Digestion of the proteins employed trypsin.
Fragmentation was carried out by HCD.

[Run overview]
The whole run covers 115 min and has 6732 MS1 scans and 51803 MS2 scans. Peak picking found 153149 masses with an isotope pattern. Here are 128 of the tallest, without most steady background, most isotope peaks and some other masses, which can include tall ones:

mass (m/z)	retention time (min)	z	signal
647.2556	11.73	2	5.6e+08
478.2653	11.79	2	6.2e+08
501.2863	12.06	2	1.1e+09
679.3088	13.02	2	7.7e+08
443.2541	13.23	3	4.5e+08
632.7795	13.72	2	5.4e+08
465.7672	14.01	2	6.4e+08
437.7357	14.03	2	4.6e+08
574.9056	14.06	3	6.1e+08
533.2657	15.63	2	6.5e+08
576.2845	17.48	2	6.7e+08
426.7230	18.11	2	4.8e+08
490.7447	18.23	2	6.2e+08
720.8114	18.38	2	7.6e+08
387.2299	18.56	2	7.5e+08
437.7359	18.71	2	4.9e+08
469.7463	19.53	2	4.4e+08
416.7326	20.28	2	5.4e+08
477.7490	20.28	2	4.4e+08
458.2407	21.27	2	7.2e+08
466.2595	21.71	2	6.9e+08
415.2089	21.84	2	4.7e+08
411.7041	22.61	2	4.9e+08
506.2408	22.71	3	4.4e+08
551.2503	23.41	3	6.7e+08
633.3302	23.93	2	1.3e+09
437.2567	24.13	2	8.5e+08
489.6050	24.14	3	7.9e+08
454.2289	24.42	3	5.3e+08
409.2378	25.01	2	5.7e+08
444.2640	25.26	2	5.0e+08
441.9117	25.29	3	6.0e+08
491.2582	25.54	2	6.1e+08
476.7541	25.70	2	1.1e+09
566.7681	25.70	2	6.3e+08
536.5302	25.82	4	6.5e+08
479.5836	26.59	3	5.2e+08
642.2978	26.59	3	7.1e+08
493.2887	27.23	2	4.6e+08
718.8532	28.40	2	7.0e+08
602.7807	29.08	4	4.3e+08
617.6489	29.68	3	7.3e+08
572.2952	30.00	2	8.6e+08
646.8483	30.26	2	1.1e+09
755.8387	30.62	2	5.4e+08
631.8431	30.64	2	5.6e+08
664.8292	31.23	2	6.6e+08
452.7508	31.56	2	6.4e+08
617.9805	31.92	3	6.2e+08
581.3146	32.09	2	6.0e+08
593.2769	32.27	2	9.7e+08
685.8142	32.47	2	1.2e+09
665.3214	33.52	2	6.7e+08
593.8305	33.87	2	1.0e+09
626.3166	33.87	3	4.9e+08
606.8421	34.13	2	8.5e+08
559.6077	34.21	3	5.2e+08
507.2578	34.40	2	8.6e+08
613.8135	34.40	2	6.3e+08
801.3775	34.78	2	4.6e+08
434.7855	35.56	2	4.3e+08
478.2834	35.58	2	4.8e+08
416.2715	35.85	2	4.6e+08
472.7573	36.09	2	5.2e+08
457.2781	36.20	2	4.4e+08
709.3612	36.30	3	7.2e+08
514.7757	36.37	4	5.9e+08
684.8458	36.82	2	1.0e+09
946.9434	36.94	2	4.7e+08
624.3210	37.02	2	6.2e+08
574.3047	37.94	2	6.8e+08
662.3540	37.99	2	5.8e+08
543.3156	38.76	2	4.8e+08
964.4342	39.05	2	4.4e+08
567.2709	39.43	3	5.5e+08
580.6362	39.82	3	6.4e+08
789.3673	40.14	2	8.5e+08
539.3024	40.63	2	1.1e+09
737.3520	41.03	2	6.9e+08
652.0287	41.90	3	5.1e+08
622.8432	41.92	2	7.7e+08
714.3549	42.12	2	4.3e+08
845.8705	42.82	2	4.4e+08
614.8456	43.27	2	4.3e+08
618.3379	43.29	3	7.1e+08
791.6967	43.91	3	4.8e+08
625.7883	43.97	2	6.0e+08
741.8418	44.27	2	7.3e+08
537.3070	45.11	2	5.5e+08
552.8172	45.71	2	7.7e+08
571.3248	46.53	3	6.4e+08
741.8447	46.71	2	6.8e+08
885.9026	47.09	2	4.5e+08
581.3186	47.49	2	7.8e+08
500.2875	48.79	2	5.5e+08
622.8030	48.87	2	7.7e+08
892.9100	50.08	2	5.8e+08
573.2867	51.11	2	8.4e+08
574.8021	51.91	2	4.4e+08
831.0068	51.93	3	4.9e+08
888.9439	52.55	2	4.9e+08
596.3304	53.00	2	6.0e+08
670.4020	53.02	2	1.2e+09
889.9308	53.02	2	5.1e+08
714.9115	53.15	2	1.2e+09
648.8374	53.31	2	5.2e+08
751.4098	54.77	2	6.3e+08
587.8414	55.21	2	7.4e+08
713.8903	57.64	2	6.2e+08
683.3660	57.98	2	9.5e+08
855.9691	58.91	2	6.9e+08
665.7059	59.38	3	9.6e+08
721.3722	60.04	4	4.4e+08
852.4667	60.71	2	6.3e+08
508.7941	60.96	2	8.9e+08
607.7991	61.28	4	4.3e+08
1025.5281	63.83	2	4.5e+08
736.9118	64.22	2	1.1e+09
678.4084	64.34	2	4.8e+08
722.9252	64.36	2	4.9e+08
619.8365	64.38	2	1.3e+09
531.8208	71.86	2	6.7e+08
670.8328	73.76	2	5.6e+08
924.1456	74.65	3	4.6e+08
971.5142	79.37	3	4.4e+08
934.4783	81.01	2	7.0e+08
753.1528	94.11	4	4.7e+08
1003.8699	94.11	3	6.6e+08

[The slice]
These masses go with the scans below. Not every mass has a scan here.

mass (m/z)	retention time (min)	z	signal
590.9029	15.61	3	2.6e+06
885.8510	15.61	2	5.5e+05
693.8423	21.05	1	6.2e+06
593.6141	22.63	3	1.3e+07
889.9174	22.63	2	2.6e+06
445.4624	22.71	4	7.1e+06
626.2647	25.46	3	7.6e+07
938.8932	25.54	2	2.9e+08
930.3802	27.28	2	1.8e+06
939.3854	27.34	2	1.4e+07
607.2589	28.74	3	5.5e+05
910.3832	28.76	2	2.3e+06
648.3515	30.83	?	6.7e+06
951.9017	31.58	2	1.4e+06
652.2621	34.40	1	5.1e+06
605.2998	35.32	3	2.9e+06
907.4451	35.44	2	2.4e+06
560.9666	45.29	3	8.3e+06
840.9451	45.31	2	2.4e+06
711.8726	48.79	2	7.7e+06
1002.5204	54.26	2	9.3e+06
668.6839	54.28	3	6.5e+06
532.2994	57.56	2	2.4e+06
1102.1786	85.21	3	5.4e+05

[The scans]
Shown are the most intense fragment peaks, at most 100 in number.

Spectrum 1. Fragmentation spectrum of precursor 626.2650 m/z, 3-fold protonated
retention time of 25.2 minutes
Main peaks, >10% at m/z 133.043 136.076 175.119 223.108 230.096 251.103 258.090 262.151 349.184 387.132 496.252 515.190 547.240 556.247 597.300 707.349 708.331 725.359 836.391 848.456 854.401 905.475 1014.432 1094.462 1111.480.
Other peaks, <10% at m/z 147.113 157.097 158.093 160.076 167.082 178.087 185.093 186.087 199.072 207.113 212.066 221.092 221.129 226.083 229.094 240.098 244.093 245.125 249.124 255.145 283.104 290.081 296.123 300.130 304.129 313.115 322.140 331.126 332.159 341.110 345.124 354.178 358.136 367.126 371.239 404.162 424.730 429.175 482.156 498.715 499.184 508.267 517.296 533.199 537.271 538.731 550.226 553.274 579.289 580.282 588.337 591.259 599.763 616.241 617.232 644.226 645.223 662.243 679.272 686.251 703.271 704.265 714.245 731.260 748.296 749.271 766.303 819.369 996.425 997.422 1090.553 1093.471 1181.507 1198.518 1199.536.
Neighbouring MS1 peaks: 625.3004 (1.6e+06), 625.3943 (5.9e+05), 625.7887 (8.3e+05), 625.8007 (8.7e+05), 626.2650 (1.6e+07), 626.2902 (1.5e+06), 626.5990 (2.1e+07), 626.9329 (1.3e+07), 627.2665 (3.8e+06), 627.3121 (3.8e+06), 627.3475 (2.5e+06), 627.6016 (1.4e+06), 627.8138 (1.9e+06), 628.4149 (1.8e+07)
Top hit: SYANNESPC(+57.02)EQTFSSR, 99%
Identified fragments: 133.043 -> immonium C(cam), 136.076 -> immonium Y, 157.097 -> internal SP-CO, 158.093 -> y1-NH3, 167.082 -> internal SP-H2O, 175.119 -> y1, 185.093 -> internal SP, 186.087 -> internal AN, 221.129 -> internal TF-CO, 223.108 -> a2, 226.083 -> internal NE-H2O, 229.094 -> internal NN, 230.096 -> internal PC(+57.02)-CO, 244.093 -> internal NE, 245.125 -> y2-NH3, 249.124 -> internal TF, 251.103 -> b2, 258.090 -> internal PC(+57.02), 262.151 -> y2, 290.081 -> internal C(+57.02)E, 300.130 -> internal ANN, 304.129 -> b3-H2O, 313.115 -> internal NES-H2O, 322.140 -> b3, 331.126 -> internal NES, 332.159 -> y3-NH3, 345.124 -> internal SPC(+57.02), 349.184 -> y3, 354.178 -> y6-H2O++, 358.136 -> internal NNE, 387.132 -> internal PC(+57.02)E, 429.175 -> internal ANNE, 496.252 -> y4, 498.715 -> y8-H2O++, 515.190 -> internal PC(+57.02)EQ, 533.199 -> b5-NH3, 547.240 -> y9-H2O++, 550.226 -> b5, 556.247 -> y9++, 579.289 -> y5-H2O, 597.300 -> y5, 599.763 -> y10++, 616.241 -> internal PC(+57.02)EQT, 662.243 -> b6-NH3, 679.272 -> b6, 707.349 -> y6-H2O, 708.331 -> y6-NH3, 725.359 -> y6, 748.296 -> b7-H2O, 749.271 -> b7-NH3, 766.303 -> b7, 836.391 -> y7-H2O, 854.401 -> y7, 996.425 -> y8-H2O, 997.422 -> y8-H2O M+1, 1014.432 -> y8, 1093.471 -> y9-H2O, 1094.462 -> y9-NH3, 1111.480 -> y9, 1198.518 -> y10

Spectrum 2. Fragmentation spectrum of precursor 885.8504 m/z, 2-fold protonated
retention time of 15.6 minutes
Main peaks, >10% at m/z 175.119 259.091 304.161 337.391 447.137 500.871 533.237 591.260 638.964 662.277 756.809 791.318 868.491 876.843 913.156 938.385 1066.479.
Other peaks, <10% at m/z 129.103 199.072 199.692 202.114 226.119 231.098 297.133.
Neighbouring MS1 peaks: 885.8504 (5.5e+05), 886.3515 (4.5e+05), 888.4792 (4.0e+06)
Top hit: EETDDDKFEENDER, 99%
Identified fragments: 175.119 -> y1, 231.098 -> a2, 259.091 -> b2, 304.161 -> y2, 447.137 -> internal TDDD, 533.237 -> y4, 591.260 -> y9++, 662.277 -> y5, 756.809 -> y12++, 791.318 -> y6, 876.843 -> precursor-H2O++, 938.385 -> y7, 1066.479 -> y8

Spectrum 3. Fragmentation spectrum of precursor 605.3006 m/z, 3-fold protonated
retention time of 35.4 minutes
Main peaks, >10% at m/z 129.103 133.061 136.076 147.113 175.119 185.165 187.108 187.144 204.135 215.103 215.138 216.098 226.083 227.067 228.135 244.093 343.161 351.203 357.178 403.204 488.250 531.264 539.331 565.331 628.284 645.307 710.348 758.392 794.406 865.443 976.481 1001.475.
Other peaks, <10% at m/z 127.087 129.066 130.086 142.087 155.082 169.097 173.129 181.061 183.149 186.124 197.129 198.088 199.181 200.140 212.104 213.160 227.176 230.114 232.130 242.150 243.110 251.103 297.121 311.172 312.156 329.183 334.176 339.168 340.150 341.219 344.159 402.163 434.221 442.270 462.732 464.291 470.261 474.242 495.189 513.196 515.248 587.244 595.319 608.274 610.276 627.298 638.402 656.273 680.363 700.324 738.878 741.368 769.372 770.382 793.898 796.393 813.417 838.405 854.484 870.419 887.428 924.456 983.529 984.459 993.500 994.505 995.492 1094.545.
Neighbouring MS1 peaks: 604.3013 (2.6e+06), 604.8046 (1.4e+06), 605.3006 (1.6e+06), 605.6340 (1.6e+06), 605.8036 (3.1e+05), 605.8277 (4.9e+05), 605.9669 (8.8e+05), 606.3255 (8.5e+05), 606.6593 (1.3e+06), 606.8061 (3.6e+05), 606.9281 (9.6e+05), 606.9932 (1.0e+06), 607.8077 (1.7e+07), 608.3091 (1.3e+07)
Top hit: DQLLNTQNELNGANNR, 99%
Identified fragments: 175.119 -> y1, 216.098 -> a2, 226.083 -> b2-H2O, 227.067 -> b2-NH3, 243.110 -> internal NGA, 244.093 -> b2, 329.183 -> a3, 339.168 -> b3-H2O, 340.150 -> b3-NH3, 341.219 -> internal LLN, 344.159 -> internal NTQ, 357.178 -> b3, 403.204 -> y3, 470.261 -> b4, 474.242 -> y4, 531.264 -> y5, 628.284 -> y6-NH3, 645.307 -> y6, 741.368 -> y7-NH3, 758.392 -> y7, 813.417 -> b7, 887.428 -> y8, 984.459 -> y9-NH3, 1001.475 -> y9
Apparently also in the isolation window: DVQANDTLFGK [z=2] - 147.113 -> y1, 204.135 -> y2, 215.103 -> b2, 343.161 -> b3, 351.203 -> y3, 464.291 -> y4, 565.331 -> y5, 680.363 -> y6, 794.406 -> y7, 865.443 -> y8, 993.500 -> y9

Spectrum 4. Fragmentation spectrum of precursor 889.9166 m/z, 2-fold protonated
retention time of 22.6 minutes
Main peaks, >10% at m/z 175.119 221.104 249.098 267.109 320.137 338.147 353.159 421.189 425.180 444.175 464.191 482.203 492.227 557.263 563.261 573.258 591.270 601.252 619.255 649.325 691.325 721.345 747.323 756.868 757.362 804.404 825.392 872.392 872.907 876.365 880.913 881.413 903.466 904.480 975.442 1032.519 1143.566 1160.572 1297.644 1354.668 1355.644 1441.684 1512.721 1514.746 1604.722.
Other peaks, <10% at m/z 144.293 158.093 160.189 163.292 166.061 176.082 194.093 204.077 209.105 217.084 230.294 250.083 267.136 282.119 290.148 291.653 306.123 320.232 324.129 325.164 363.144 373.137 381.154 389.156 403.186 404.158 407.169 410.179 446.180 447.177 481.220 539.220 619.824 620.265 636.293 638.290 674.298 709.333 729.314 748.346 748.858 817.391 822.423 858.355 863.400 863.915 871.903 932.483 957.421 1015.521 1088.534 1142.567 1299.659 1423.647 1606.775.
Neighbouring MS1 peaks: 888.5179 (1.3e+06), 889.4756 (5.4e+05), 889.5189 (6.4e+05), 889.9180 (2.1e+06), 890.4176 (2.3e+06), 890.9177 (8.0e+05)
Top hit: EHASGHQEVLQAAMDR, 99%
Identified fragments: 158.093 -> y1-NH3, 175.119 -> y1, 209.105 -> internal HA, 249.098 -> b2-H2O, 267.109 -> b2, 282.119 -> internal SGH, 290.148 -> y2, 320.137 -> b3-H2O, 338.147 -> b3, 353.159 -> internal HASG, 403.186 -> y3-H2O, 404.158 -> y3-NH3, 407.169 -> b4-H2O, 410.179 -> internal SGHQ, 421.189 -> y3, 425.180 -> b4, 464.191 -> b5-H2O, 482.203 -> b5, 492.227 -> y4, 563.261 -> y5, 591.270 -> a6, 601.252 -> b6-H2O, 619.255 -> b6, 649.325 -> y11++, 674.298 -> y6-NH3, 691.325 -> y6, 721.345 -> y13++, 729.314 -> b7-H2O, 747.323 -> b7, 748.346 -> y14-NH3++, 756.868 -> y14++, 804.404 -> y7, 825.392 -> y15++, 858.355 -> b8-H2O, 876.365 -> b8, 880.913 -> precursor-H2O++, 881.413 -> precursor-NH3++, 903.466 -> y8, 957.421 -> b9-H2O, 975.442 -> b9, 1032.519 -> y9, 1088.534 -> b10, 1142.567 -> y10-H2O, 1143.566 -> y10-NH3, 1160.572 -> y10, 1297.644 -> y11, 1354.668 -> y12, 1441.684 -> y13, 1512.721 -> y14, 1604.722 -> b15

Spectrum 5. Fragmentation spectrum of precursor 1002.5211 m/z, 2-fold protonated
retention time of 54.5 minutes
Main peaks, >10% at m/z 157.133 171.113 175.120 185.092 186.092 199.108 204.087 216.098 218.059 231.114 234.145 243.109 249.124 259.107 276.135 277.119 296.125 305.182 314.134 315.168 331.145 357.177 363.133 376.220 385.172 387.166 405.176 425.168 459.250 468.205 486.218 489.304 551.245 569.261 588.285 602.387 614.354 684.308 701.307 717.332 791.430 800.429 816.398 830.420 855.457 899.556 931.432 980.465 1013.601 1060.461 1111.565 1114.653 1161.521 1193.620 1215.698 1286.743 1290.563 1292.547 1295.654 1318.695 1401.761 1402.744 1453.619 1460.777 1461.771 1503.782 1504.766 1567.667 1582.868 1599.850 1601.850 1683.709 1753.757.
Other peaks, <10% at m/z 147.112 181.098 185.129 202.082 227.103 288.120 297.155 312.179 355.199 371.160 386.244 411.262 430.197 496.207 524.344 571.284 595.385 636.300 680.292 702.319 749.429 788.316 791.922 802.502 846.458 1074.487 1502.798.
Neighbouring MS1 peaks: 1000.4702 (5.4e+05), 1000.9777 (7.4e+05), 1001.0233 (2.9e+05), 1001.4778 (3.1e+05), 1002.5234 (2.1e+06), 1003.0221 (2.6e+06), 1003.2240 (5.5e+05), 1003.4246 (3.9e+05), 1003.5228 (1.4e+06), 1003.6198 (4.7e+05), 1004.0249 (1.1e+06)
Top hit: EFQPTDATTNPSLILAASK, 99%
Identified fragments: 147.112 -> y1, 234.145 -> y2, 249.124 -> a2, 259.107 -> b2-H2O, 277.119 -> b2, 288.120 -> internal TDA, 296.125 -> internal PTD-H2O, 305.182 -> y3, 314.134 -> internal PTD, 376.220 -> y4, 385.172 -> internal PTDA, 387.166 -> b3-H2O, 405.176 -> b3, 411.262 -> internal PSLI, 486.218 -> internal PTDAT, 489.304 -> y5, 524.344 -> internal PSLIL, 595.385 -> internal PSLILA, 602.387 -> y6, 791.430 -> y16-H2O++, 791.922 -> y16-NH3++, 800.429 -> y16++, 802.502 -> y8, 855.457 -> y17-H2O++, 899.556 -> y9, 1013.601 -> y10, 1114.653 -> y11, 1215.698 -> y12, 1286.743 -> y13, 1401.761 -> y14, 1502.798 -> y15, 1599.850 -> y16

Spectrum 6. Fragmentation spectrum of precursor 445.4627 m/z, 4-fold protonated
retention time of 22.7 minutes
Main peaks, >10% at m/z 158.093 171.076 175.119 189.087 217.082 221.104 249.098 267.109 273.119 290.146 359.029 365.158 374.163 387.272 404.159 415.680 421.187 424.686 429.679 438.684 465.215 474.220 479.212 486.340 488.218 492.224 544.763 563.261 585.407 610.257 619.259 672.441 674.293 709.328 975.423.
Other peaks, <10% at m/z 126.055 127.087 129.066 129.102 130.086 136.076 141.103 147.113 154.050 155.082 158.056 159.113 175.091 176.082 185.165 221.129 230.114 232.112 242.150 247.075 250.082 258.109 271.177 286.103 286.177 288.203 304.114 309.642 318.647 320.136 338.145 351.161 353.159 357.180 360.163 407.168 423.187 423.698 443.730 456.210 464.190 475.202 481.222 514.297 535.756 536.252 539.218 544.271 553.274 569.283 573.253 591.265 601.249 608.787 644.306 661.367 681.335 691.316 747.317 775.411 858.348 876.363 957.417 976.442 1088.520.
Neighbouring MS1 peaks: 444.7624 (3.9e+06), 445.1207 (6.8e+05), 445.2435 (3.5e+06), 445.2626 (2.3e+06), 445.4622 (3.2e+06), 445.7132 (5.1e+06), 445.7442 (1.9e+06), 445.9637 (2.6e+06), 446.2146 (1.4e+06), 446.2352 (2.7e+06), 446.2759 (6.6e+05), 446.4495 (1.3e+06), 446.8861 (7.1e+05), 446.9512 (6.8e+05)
Same neutral mass as scan 4, at another charge and at about the same time. Shared peaks include that scan's b9, b10, y1, y2, y3, y4, y5 and y6.
Top hit: EHASGHQEVLQAAMDR, 99%
Identified fragments: 158.093 -> y1-NH3, 175.119 -> y1, 230.114 -> internal QE-CO, 242.150 -> internal LQ, 247.075 -> internal MD, 249.098 -> b2-H2O, 258.109 -> internal QE, 267.109 -> b2, 273.119 -> y2-NH3, 290.146 -> y2, 320.136 -> b3-H2O, 338.145 -> b3, 353.159 -> internal HASG, 357.180 -> internal QEV, 365.158 -> b7-H2O++, 374.163 -> b7++, 404.159 -> y3-NH3, 407.168 -> b4-H2O, 421.187 -> y3, 429.679 -> b8-H2O++, 438.684 -> b8++, 443.730 -> y8-NH3++, 464.190 -> b5-H2O, 475.202 -> y4-NH3, 479.212 -> b9-H2O++, 488.218 -> b9++, 492.224 -> y4, 535.756 -> b10-H2O++, 536.252 -> b10-NH3++, 544.763 -> b10++, 563.261 -> y5, 591.265 -> a6, 601.249 -> b6-H2O, 608.787 -> b11++, 619.259 -> b6, 644.306 -> b12++, 674.293 -> y6-NH3, 691.316 -> y6, 747.317 -> b7, 858.348 -> b8-H2O, 876.363 -> b8, 957.417 -> b9-H2O, 975.423 -> b9, 1088.520 -> b10

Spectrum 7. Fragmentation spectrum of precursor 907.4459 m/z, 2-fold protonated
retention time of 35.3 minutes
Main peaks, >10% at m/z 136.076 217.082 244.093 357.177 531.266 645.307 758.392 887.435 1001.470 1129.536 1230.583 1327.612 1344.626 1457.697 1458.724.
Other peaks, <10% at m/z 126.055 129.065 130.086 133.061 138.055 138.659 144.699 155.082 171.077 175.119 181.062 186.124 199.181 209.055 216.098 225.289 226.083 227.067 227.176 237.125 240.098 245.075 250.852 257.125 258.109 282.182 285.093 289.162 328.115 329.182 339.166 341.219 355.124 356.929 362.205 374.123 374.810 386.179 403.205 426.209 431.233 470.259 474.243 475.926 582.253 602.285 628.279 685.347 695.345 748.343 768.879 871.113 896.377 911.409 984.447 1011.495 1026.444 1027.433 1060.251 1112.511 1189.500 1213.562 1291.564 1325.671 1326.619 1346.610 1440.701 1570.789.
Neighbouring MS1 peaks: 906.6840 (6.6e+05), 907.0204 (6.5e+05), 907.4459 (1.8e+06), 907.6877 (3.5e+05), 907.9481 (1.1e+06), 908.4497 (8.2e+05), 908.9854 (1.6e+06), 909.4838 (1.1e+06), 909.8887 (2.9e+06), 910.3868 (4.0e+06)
Same neutral mass as scan 3, at another charge and at about the same time. Recurring here: that scan's y1, y3, y4, y5, y6, y7, y8 and y9.
Top hit: DQLLNTQNELNGANNR, 99%
Identified fragments: 129.065 -> internal GA, 175.119 -> y1, 199.181 -> internal LL-CO, 216.098 -> a2, 226.083 -> b2-H2O, 227.067 -> b2-NH3, 227.176 -> internal LL, 244.093 -> b2, 289.162 -> y2, 329.182 -> a3, 339.166 -> b3-H2O, 341.219 -> internal LLN, 357.177 -> b3, 386.179 -> y3-NH3, 403.205 -> y3, 470.259 -> b4, 474.243 -> y4, 531.266 -> y5, 628.279 -> y6-NH3, 645.307 -> y6, 685.347 -> b6, 758.392 -> y7, 887.435 -> y8, 984.447 -> y9-NH3, 1001.470 -> y9, 1112.511 -> y10-NH3, 1129.536 -> y10, 1213.562 -> y11-NH3, 1230.583 -> y11, 1326.619 -> y12-H2O, 1327.612 -> y12-NH3, 1344.626 -> y12, 1570.789 -> y14

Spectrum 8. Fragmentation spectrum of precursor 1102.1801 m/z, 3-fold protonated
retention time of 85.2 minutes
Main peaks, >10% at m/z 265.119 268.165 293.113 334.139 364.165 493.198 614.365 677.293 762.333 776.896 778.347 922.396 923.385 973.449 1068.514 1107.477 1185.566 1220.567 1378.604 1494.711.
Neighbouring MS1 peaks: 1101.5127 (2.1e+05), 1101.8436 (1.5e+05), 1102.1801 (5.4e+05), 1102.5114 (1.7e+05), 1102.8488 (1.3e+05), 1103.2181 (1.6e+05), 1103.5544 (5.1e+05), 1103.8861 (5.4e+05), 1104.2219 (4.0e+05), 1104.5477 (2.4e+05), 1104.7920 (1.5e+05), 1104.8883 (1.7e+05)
Top hit: STYEAEVC(+57.02)VPIGLTC(+57.02)LMSAIGQGSTPSEC(+57.02)GK isolated at M+2, 90%
Identified fragments: 265.119 -> internal TY, 268.165 -> internal PIG, 293.113 -> internal YE, 334.139 -> b3-H2O, 364.165 -> y3, 493.198 -> y4, 677.293 -> y6, 762.333 -> b7-H2O, 778.347 -> y7, 922.396 -> y9, 1107.477 -> y11, 1220.567 -> y12, 1378.604 -> y14

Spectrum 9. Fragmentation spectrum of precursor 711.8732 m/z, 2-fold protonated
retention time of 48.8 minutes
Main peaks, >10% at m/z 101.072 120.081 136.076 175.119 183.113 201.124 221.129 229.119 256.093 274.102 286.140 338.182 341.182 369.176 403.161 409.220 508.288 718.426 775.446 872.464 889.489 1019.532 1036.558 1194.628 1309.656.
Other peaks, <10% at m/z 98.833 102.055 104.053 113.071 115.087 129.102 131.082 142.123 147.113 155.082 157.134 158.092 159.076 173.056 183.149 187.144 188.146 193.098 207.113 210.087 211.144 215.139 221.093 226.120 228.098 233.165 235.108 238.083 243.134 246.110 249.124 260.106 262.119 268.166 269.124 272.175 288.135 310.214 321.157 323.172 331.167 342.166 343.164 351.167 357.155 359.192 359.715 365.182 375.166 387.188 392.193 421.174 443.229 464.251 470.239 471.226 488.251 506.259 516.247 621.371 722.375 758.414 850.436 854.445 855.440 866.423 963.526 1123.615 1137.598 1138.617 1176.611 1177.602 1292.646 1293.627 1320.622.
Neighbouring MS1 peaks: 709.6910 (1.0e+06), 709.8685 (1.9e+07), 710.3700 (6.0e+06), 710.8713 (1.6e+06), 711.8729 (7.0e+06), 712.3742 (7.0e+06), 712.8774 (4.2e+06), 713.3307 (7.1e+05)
Top hit: IDGTFNGPLVAYR, 99%
Identified fragments: 120.081 -> immonium F, 131.082 -> internal GT-CO, 136.076 -> immonium Y, 155.082 -> internal GP, 158.092 -> y1-NH3, 159.076 -> internal GT, 173.056 -> internal DG, 175.119 -> y1, 183.149 -> internal PL-CO, 201.124 -> a2, 207.113 -> internal AY-CO, 211.144 -> internal PL, 221.129 -> internal TF-CO, 229.119 -> b2, 235.108 -> internal AY, 249.124 -> internal TF, 256.093 -> internal DGT-H2O, 262.119 -> internal FN, 268.166 -> internal GPL, 269.124 -> internal NGP, 274.102 -> internal DGT, 286.140 -> b3, 310.214 -> internal PLV, 321.157 -> y2-NH3, 338.182 -> y2, 359.192 -> a4, 359.715 -> y6++, 369.176 -> b4-H2O, 387.188 -> b4, 392.193 -> y3-NH3, 409.220 -> y3, 421.174 -> internal DGTF, 508.288 -> y4, 516.247 -> b5-H2O, 621.371 -> y5, 718.426 -> y6, 758.414 -> y7-NH3, 775.446 -> y7, 872.464 -> y8-NH3, 889.489 -> y8, 1019.532 -> y9-NH3, 1036.558 -> y9, 1137.598 -> y10, 1176.611 -> y11-H2O, 1177.602 -> y11-NH3, 1194.628 -> y11, 1309.656 -> y12

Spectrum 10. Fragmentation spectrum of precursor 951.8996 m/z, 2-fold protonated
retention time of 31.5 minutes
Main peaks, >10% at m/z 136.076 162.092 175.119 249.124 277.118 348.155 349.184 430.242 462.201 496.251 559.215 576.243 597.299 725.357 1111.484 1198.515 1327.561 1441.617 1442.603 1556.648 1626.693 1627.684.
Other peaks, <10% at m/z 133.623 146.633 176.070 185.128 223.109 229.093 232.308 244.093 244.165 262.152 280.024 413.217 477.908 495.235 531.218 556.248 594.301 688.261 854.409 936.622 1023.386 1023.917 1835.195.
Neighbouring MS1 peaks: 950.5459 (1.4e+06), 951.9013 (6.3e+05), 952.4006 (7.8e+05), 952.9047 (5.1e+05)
Compared with scan 1, this peptide measures about 26.01 Da heavier. Recurring here: scan 1's y3, y4, y5, y6, y7, y9, y9++ and y10. Shifted by that mass: that scan's b2 to 277.118, b3 to 348.155, b5 to 576.243.
Top hit: (+26.02)-SYANNESPC(+57.02)EQTFSSR, 55%; else none of these, 45%
Identified fragments: 136.076 -> immonium Y, 175.119 -> y1, 229.093 -> internal NN, 244.093 -> internal NE, 249.124 -> a2, 262.152 -> y2, 277.118 -> b2, 348.155 -> b3, 349.184 -> y3, 462.201 -> b4, 496.251 -> y4, 556.248 -> y9++, 559.215 -> b5-NH3, 576.243 -> b5, 597.299 -> y5, 688.261 -> b6-NH3, 725.357 -> y6, 854.409 -> y7, 1111.484 -> y9, 1198.515 -> y10, 1327.561 -> y11, 1441.617 -> y12, 1626.693 -> y14, 1627.684 -> y14 M+1

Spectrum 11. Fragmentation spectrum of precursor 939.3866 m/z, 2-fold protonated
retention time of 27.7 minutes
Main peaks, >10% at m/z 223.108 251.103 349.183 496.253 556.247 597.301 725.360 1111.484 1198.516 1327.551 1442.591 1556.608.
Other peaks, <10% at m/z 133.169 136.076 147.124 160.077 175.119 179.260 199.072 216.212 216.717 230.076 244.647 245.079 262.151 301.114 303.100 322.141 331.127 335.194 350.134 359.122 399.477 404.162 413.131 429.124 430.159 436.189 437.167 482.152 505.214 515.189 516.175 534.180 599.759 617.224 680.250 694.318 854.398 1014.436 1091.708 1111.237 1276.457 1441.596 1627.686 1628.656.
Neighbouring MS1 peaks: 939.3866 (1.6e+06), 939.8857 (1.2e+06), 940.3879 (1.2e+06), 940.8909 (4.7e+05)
Against scan 1, the neutral mass is about 0.99 Da heavier. The peaks in common include that scan's y5, y6, y7, y8, y9, y9++, y10 and y10++. Shifted by that mass: scan 1's b6 to 680.250.
Top hit: SYAN(+0.98)NESPC(+57.02)EQTFSSR, 55%; else SYANN(+0.98)ESPC(+57.02)EQTFSSR, 40%
The fragments leave the site open.
Identified fragments, assuming the first: 136.076 -> immonium Y, 175.119 -> y1, 223.108 -> a2, 230.076 -> internal N(+0.98)N, 251.103 -> b2, 262.151 -> y2, 301.114 -> internal AN(+0.98)N, 322.141 -> b3, 331.127 -> internal NES, 349.183 -> y3, 350.134 -> internal YAN(+0.98), 359.122 -> internal N(+0.98)NE, 430.159 -> internal AN(+0.98)NE, 437.167 -> b4, 496.253 -> y4, 515.189 -> internal PC(+57.02)EQ, 534.180 -> b5-NH3, 556.247 -> y9++, 597.301 -> y5, 599.759 -> y10++, 680.250 -> b6, 725.360 -> y6, 854.398 -> y7, 1014.436 -> y8, 1111.484 -> y9, 1198.516 -> y10, 1327.551 -> y11, 1441.596 -> y12

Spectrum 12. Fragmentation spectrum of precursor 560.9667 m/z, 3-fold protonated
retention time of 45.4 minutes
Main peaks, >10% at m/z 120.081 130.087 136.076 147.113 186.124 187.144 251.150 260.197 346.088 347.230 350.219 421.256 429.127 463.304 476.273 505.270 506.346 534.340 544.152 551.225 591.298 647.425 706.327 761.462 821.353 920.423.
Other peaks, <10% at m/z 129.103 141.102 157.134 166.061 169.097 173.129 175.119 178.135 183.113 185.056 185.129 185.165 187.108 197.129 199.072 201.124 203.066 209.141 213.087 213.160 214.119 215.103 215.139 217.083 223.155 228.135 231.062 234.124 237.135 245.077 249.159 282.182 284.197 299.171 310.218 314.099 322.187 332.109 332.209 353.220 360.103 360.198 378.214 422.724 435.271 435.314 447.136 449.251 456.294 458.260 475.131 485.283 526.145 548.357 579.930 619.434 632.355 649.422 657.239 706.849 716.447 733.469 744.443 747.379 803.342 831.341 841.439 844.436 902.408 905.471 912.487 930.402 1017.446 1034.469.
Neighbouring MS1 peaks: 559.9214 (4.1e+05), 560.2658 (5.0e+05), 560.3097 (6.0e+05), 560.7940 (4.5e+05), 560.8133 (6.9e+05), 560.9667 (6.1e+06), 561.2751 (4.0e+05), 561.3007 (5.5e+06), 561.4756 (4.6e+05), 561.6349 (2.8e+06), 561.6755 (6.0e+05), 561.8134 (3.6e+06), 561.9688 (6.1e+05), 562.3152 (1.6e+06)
Top hit: LHVIALNVDDDESIK, 99%
Identified fragments: 129.103 -> y1-H2O, 130.087 -> y1-NH3, 147.113 -> y1, 157.134 -> internal IA-CO, 173.129 -> internal SI-CO, 183.113 -> internal SI-H2O, 185.129 -> internal IA, 185.165 -> internal VI-CO, 186.124 -> internal NV-CO, 187.108 -> internal VD-CO, 199.072 -> internal ES-H2O, 201.124 -> internal SI, 203.066 -> internal DD-CO, 209.141 -> internal HV-CO, 213.160 -> internal VI, 214.119 -> internal NV, 215.103 -> internal VD, 217.083 -> internal ES, 223.155 -> a2, 228.135 -> internal LN, 231.062 -> internal DD, 237.135 -> internal HV, 245.077 -> internal DE, 251.150 -> b2, 260.197 -> y2, 284.197 -> internal VIA, 299.171 -> internal ALN, 314.099 -> internal DES-H2O, 332.109 -> internal DES, 332.209 -> b3-H2O, 346.088 -> internal DDD, 347.230 -> y3, 350.219 -> b3, 360.103 -> internal DDE, 421.256 -> internal HVIA, 447.136 -> internal DDES, 458.260 -> y4-H2O, 463.304 -> b4, 475.131 -> internal DDDE, 476.273 -> y4, 506.346 -> a5, 534.340 -> b5, 591.298 -> y5, 619.434 -> a6, 647.425 -> b6, 706.327 -> y6, 733.469 -> a7, 744.443 -> b7-NH3, 761.462 -> b7, 803.342 -> y7-H2O, 821.353 -> y7, 902.408 -> y8-H2O, 920.423 -> y8, 1017.446 -> y9-NH3, 1034.469 -> y9

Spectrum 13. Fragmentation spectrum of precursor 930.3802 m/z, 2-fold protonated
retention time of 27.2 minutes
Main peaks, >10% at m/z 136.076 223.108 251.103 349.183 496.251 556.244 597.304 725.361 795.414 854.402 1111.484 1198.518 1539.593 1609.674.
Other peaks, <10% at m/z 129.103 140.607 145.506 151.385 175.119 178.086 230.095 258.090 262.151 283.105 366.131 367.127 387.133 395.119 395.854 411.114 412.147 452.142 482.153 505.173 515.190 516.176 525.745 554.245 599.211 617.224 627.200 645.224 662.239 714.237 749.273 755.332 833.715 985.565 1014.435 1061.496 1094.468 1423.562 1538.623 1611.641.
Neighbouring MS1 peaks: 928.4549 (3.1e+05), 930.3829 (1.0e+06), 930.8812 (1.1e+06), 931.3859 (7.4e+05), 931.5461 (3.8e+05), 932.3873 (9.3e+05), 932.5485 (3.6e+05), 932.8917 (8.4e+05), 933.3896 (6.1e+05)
Top hit: SYAN(-17.03)NESPC(+57.02)EQTFSSR, 35%; else SYANN(-17.03)ESPC(+57.02)EQTFSSR, 35%; else none of these, 30%
The fragments leave the site open.
Identified fragments, assuming the first: 136.076 -> immonium Y, 175.119 -> y1, 223.108 -> a2, 230.095 -> internal PC(+57.02)-CO, 251.103 -> b2, 258.090 -> internal PC(+57.02), 262.151 -> y2, 283.105 -> internal AN(-17.03)N, 349.183 -> y3, 387.133 -> internal PC(+57.02)E, 412.147 -> internal AN(-17.03)NE, 496.251 -> y4, 515.190 -> b5-H2O, 516.176 -> b5-NH3, 556.244 -> y9++, 597.304 -> y5, 645.224 -> b6-NH3, 662.239 -> b6, 725.361 -> y6, 749.273 -> b7, 854.402 -> y7, 1014.435 -> y8, 1094.468 -> y9-NH3, 1111.484 -> y9, 1198.518 -> y10, 1538.623 -> y13, 1609.674 -> y14

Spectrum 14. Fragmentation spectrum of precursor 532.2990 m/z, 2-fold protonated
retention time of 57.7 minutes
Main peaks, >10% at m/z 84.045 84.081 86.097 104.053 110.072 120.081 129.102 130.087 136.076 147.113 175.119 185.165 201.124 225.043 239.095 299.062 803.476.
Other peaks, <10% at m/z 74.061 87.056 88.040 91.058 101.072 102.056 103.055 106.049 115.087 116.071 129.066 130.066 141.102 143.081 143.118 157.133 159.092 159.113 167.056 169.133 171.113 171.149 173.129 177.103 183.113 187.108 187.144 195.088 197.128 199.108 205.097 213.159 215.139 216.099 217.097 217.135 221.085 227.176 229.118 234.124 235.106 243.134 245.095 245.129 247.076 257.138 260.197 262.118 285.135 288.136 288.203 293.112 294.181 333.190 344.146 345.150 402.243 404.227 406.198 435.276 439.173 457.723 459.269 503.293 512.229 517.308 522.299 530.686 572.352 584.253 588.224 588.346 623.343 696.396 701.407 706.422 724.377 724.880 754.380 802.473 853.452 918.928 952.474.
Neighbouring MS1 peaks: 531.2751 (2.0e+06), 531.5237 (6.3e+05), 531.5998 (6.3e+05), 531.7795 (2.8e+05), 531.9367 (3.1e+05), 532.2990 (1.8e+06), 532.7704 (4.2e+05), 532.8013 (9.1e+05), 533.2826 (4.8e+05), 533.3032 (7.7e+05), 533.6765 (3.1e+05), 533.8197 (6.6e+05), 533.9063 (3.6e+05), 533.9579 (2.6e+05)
Top hit: FNTLALAGTR, 70%; else none of these, 30%
Identified fragments: 74.061 -> immonium T, 86.097 -> immonium L/I, 87.056 -> immonium N, 120.081 -> immonium F, 175.119 -> y1, 234.124 -> a2, 245.095 -> b2-NH3, 262.118 -> b2, 333.190 -> y3, 345.150 -> b3-H2O, 404.227 -> y4, 517.308 -> y5, 588.346 -> y6, 802.473 -> y8

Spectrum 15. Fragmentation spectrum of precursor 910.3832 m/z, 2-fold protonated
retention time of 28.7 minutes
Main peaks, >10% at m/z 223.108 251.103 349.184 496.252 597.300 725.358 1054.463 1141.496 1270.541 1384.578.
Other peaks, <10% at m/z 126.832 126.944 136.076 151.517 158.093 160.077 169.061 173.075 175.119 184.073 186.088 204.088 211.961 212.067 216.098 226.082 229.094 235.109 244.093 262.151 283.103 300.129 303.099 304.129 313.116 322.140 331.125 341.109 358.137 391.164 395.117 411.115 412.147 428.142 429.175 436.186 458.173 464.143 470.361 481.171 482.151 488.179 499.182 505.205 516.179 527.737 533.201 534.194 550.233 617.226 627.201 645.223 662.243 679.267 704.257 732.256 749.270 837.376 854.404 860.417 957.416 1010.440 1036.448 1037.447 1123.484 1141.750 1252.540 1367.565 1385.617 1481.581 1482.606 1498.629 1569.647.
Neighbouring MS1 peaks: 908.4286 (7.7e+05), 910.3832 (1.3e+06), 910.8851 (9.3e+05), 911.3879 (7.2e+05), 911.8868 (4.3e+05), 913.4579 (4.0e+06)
Compared with scan 1, this peptide measures about 57.02 Da lighter. Shared peaks include scan 1's b6, y1, y2, y3, y4, y5, y6 and y7. Shifted by that mass, divided by the ion's charge: that scan's y8 to 957.416, y9 to 1054.463, y9++ to 527.737, y10 to 1141.496.
Top hit: SYANNESPCEQTFSSR, 99%
Identified fragments: 136.076 -> immonium Y, 158.093 -> y1-NH3, 175.119 -> y1, 186.088 -> internal AN, 216.098 -> internal NE-CO, 223.108 -> a2, 226.082 -> internal NE-H2O, 229.094 -> internal NN, 235.109 -> internal YA, 244.093 -> internal NE, 251.103 -> b2, 262.151 -> y2, 300.129 -> internal ANN, 304.129 -> b3-H2O, 313.116 -> internal NES-H2O, 322.140 -> b3, 331.125 -> internal NES, 349.184 -> y3, 358.137 -> internal NNE, 429.175 -> internal ANNE, 436.186 -> b4, 458.173 -> internal PCEQ, 496.252 -> y4, 527.737 -> y9++, 533.201 -> b5-NH3, 550.233 -> b5, 597.300 -> y5, 662.243 -> b6-NH3, 679.267 -> b6, 725.358 -> y6, 749.270 -> b7-NH3, 837.376 -> y7-NH3, 854.404 -> y7, 957.416 -> y8, 1036.448 -> y9-H2O, 1037.447 -> y9-NH3, 1054.463 -> y9, 1123.484 -> y10-H2O, 1141.496 -> y10, 1252.540 -> y11-H2O, 1270.541 -> y11, 1367.565 -> y12-NH3, 1384.578 -> y12, 1498.629 -> y13, 1569.647 -> y14

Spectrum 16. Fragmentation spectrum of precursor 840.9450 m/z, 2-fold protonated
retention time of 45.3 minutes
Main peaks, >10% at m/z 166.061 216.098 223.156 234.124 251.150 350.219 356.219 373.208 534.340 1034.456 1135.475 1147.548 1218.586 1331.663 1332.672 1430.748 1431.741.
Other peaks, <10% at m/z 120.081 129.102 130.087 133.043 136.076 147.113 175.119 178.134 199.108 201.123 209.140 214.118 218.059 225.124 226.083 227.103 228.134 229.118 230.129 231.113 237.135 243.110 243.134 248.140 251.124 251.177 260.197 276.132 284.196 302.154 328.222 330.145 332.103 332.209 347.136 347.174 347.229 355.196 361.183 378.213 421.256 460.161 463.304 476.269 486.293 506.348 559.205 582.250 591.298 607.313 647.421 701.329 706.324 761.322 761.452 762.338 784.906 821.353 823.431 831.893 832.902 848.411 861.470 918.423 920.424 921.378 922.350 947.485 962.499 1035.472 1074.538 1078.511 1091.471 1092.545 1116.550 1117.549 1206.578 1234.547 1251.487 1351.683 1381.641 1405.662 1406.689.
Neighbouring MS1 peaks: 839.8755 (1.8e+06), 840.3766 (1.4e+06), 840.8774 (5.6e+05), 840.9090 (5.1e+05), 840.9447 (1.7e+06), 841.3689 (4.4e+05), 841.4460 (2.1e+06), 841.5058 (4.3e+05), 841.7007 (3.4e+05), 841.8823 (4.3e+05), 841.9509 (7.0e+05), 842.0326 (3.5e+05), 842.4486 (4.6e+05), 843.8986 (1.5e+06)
The same neutral mass as scan 12, in a different charge state and at about the same time. Shared peaks include that scan's y2, y3, y4, y5, y6, y7, y8 and y9.
Top hit: LHVIALNVDDDESIK, 99%
Identified fragments: 129.102 -> y1-H2O, 130.087 -> y1-NH3, 147.113 -> y1, 201.123 -> internal SI, 209.140 -> internal HV-CO, 214.118 -> internal NV, 223.156 -> a2, 228.134 -> internal LN, 237.135 -> internal HV, 251.150 -> b2, 260.197 -> y2, 284.196 -> internal VIA, 332.209 -> b3-H2O, 347.229 -> y3, 350.219 -> b3, 421.256 -> internal HVIA, 463.304 -> b4, 476.269 -> y4, 506.348 -> a5, 534.340 -> b5, 591.298 -> y5, 647.421 -> b6, 706.324 -> y6, 821.353 -> y7, 920.424 -> y8, 1034.456 -> y9, 1147.548 -> y10, 1218.586 -> y11, 1331.663 -> y12, 1332.672 -> y12 M+1, 1430.748 -> y13, 1431.741 -> y13 M+1

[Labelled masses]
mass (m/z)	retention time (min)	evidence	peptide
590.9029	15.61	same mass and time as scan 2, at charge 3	EETDDDKFEENDER
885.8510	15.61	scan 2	EETDDDKFEENDER
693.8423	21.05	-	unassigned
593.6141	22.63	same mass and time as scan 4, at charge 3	EHASGHQEVLQAAMDR
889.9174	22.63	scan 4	EHASGHQEVLQAAMDR
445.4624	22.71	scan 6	EHASGHQEVLQAAMDR
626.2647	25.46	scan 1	SYANNESPC(+57.02)EQTFSSR
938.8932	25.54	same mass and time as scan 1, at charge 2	SYANNESPC(+57.02)EQTFSSR
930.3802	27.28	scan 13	SYAN(-17.03)NESPC(+57.02)EQTFSSR (only a guess)
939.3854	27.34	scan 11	SYAN(+0.98)NESPC(+57.02)EQTFSSR (site uncertain)
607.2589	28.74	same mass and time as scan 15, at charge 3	SYANNESPCEQTFSSR
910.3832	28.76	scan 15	SYANNESPCEQTFSSR
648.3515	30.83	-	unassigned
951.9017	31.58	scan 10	(+26.02)-SYANNESPC(+57.02)EQTFSSR (uncertain)
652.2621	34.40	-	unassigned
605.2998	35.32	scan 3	DQLLNTQNELNGANNR
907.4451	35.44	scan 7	DQLLNTQNELNGANNR
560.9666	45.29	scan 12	LHVIALNVDDDESIK
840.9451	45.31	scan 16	LHVIALNVDDDESIK
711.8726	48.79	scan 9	IDGTFNGPLVAYR
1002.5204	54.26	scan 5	EFQPTDATTNPSLILAASK
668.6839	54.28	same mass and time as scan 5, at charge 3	EFQPTDATTNPSLILAASK
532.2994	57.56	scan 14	FNTLALAGTR (uncertain)
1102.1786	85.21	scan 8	STYEAEVC(+57.02)VPIGLTC(+57.02)LMSAIGQGSTPSEC(+57.02)GK isolated at M+2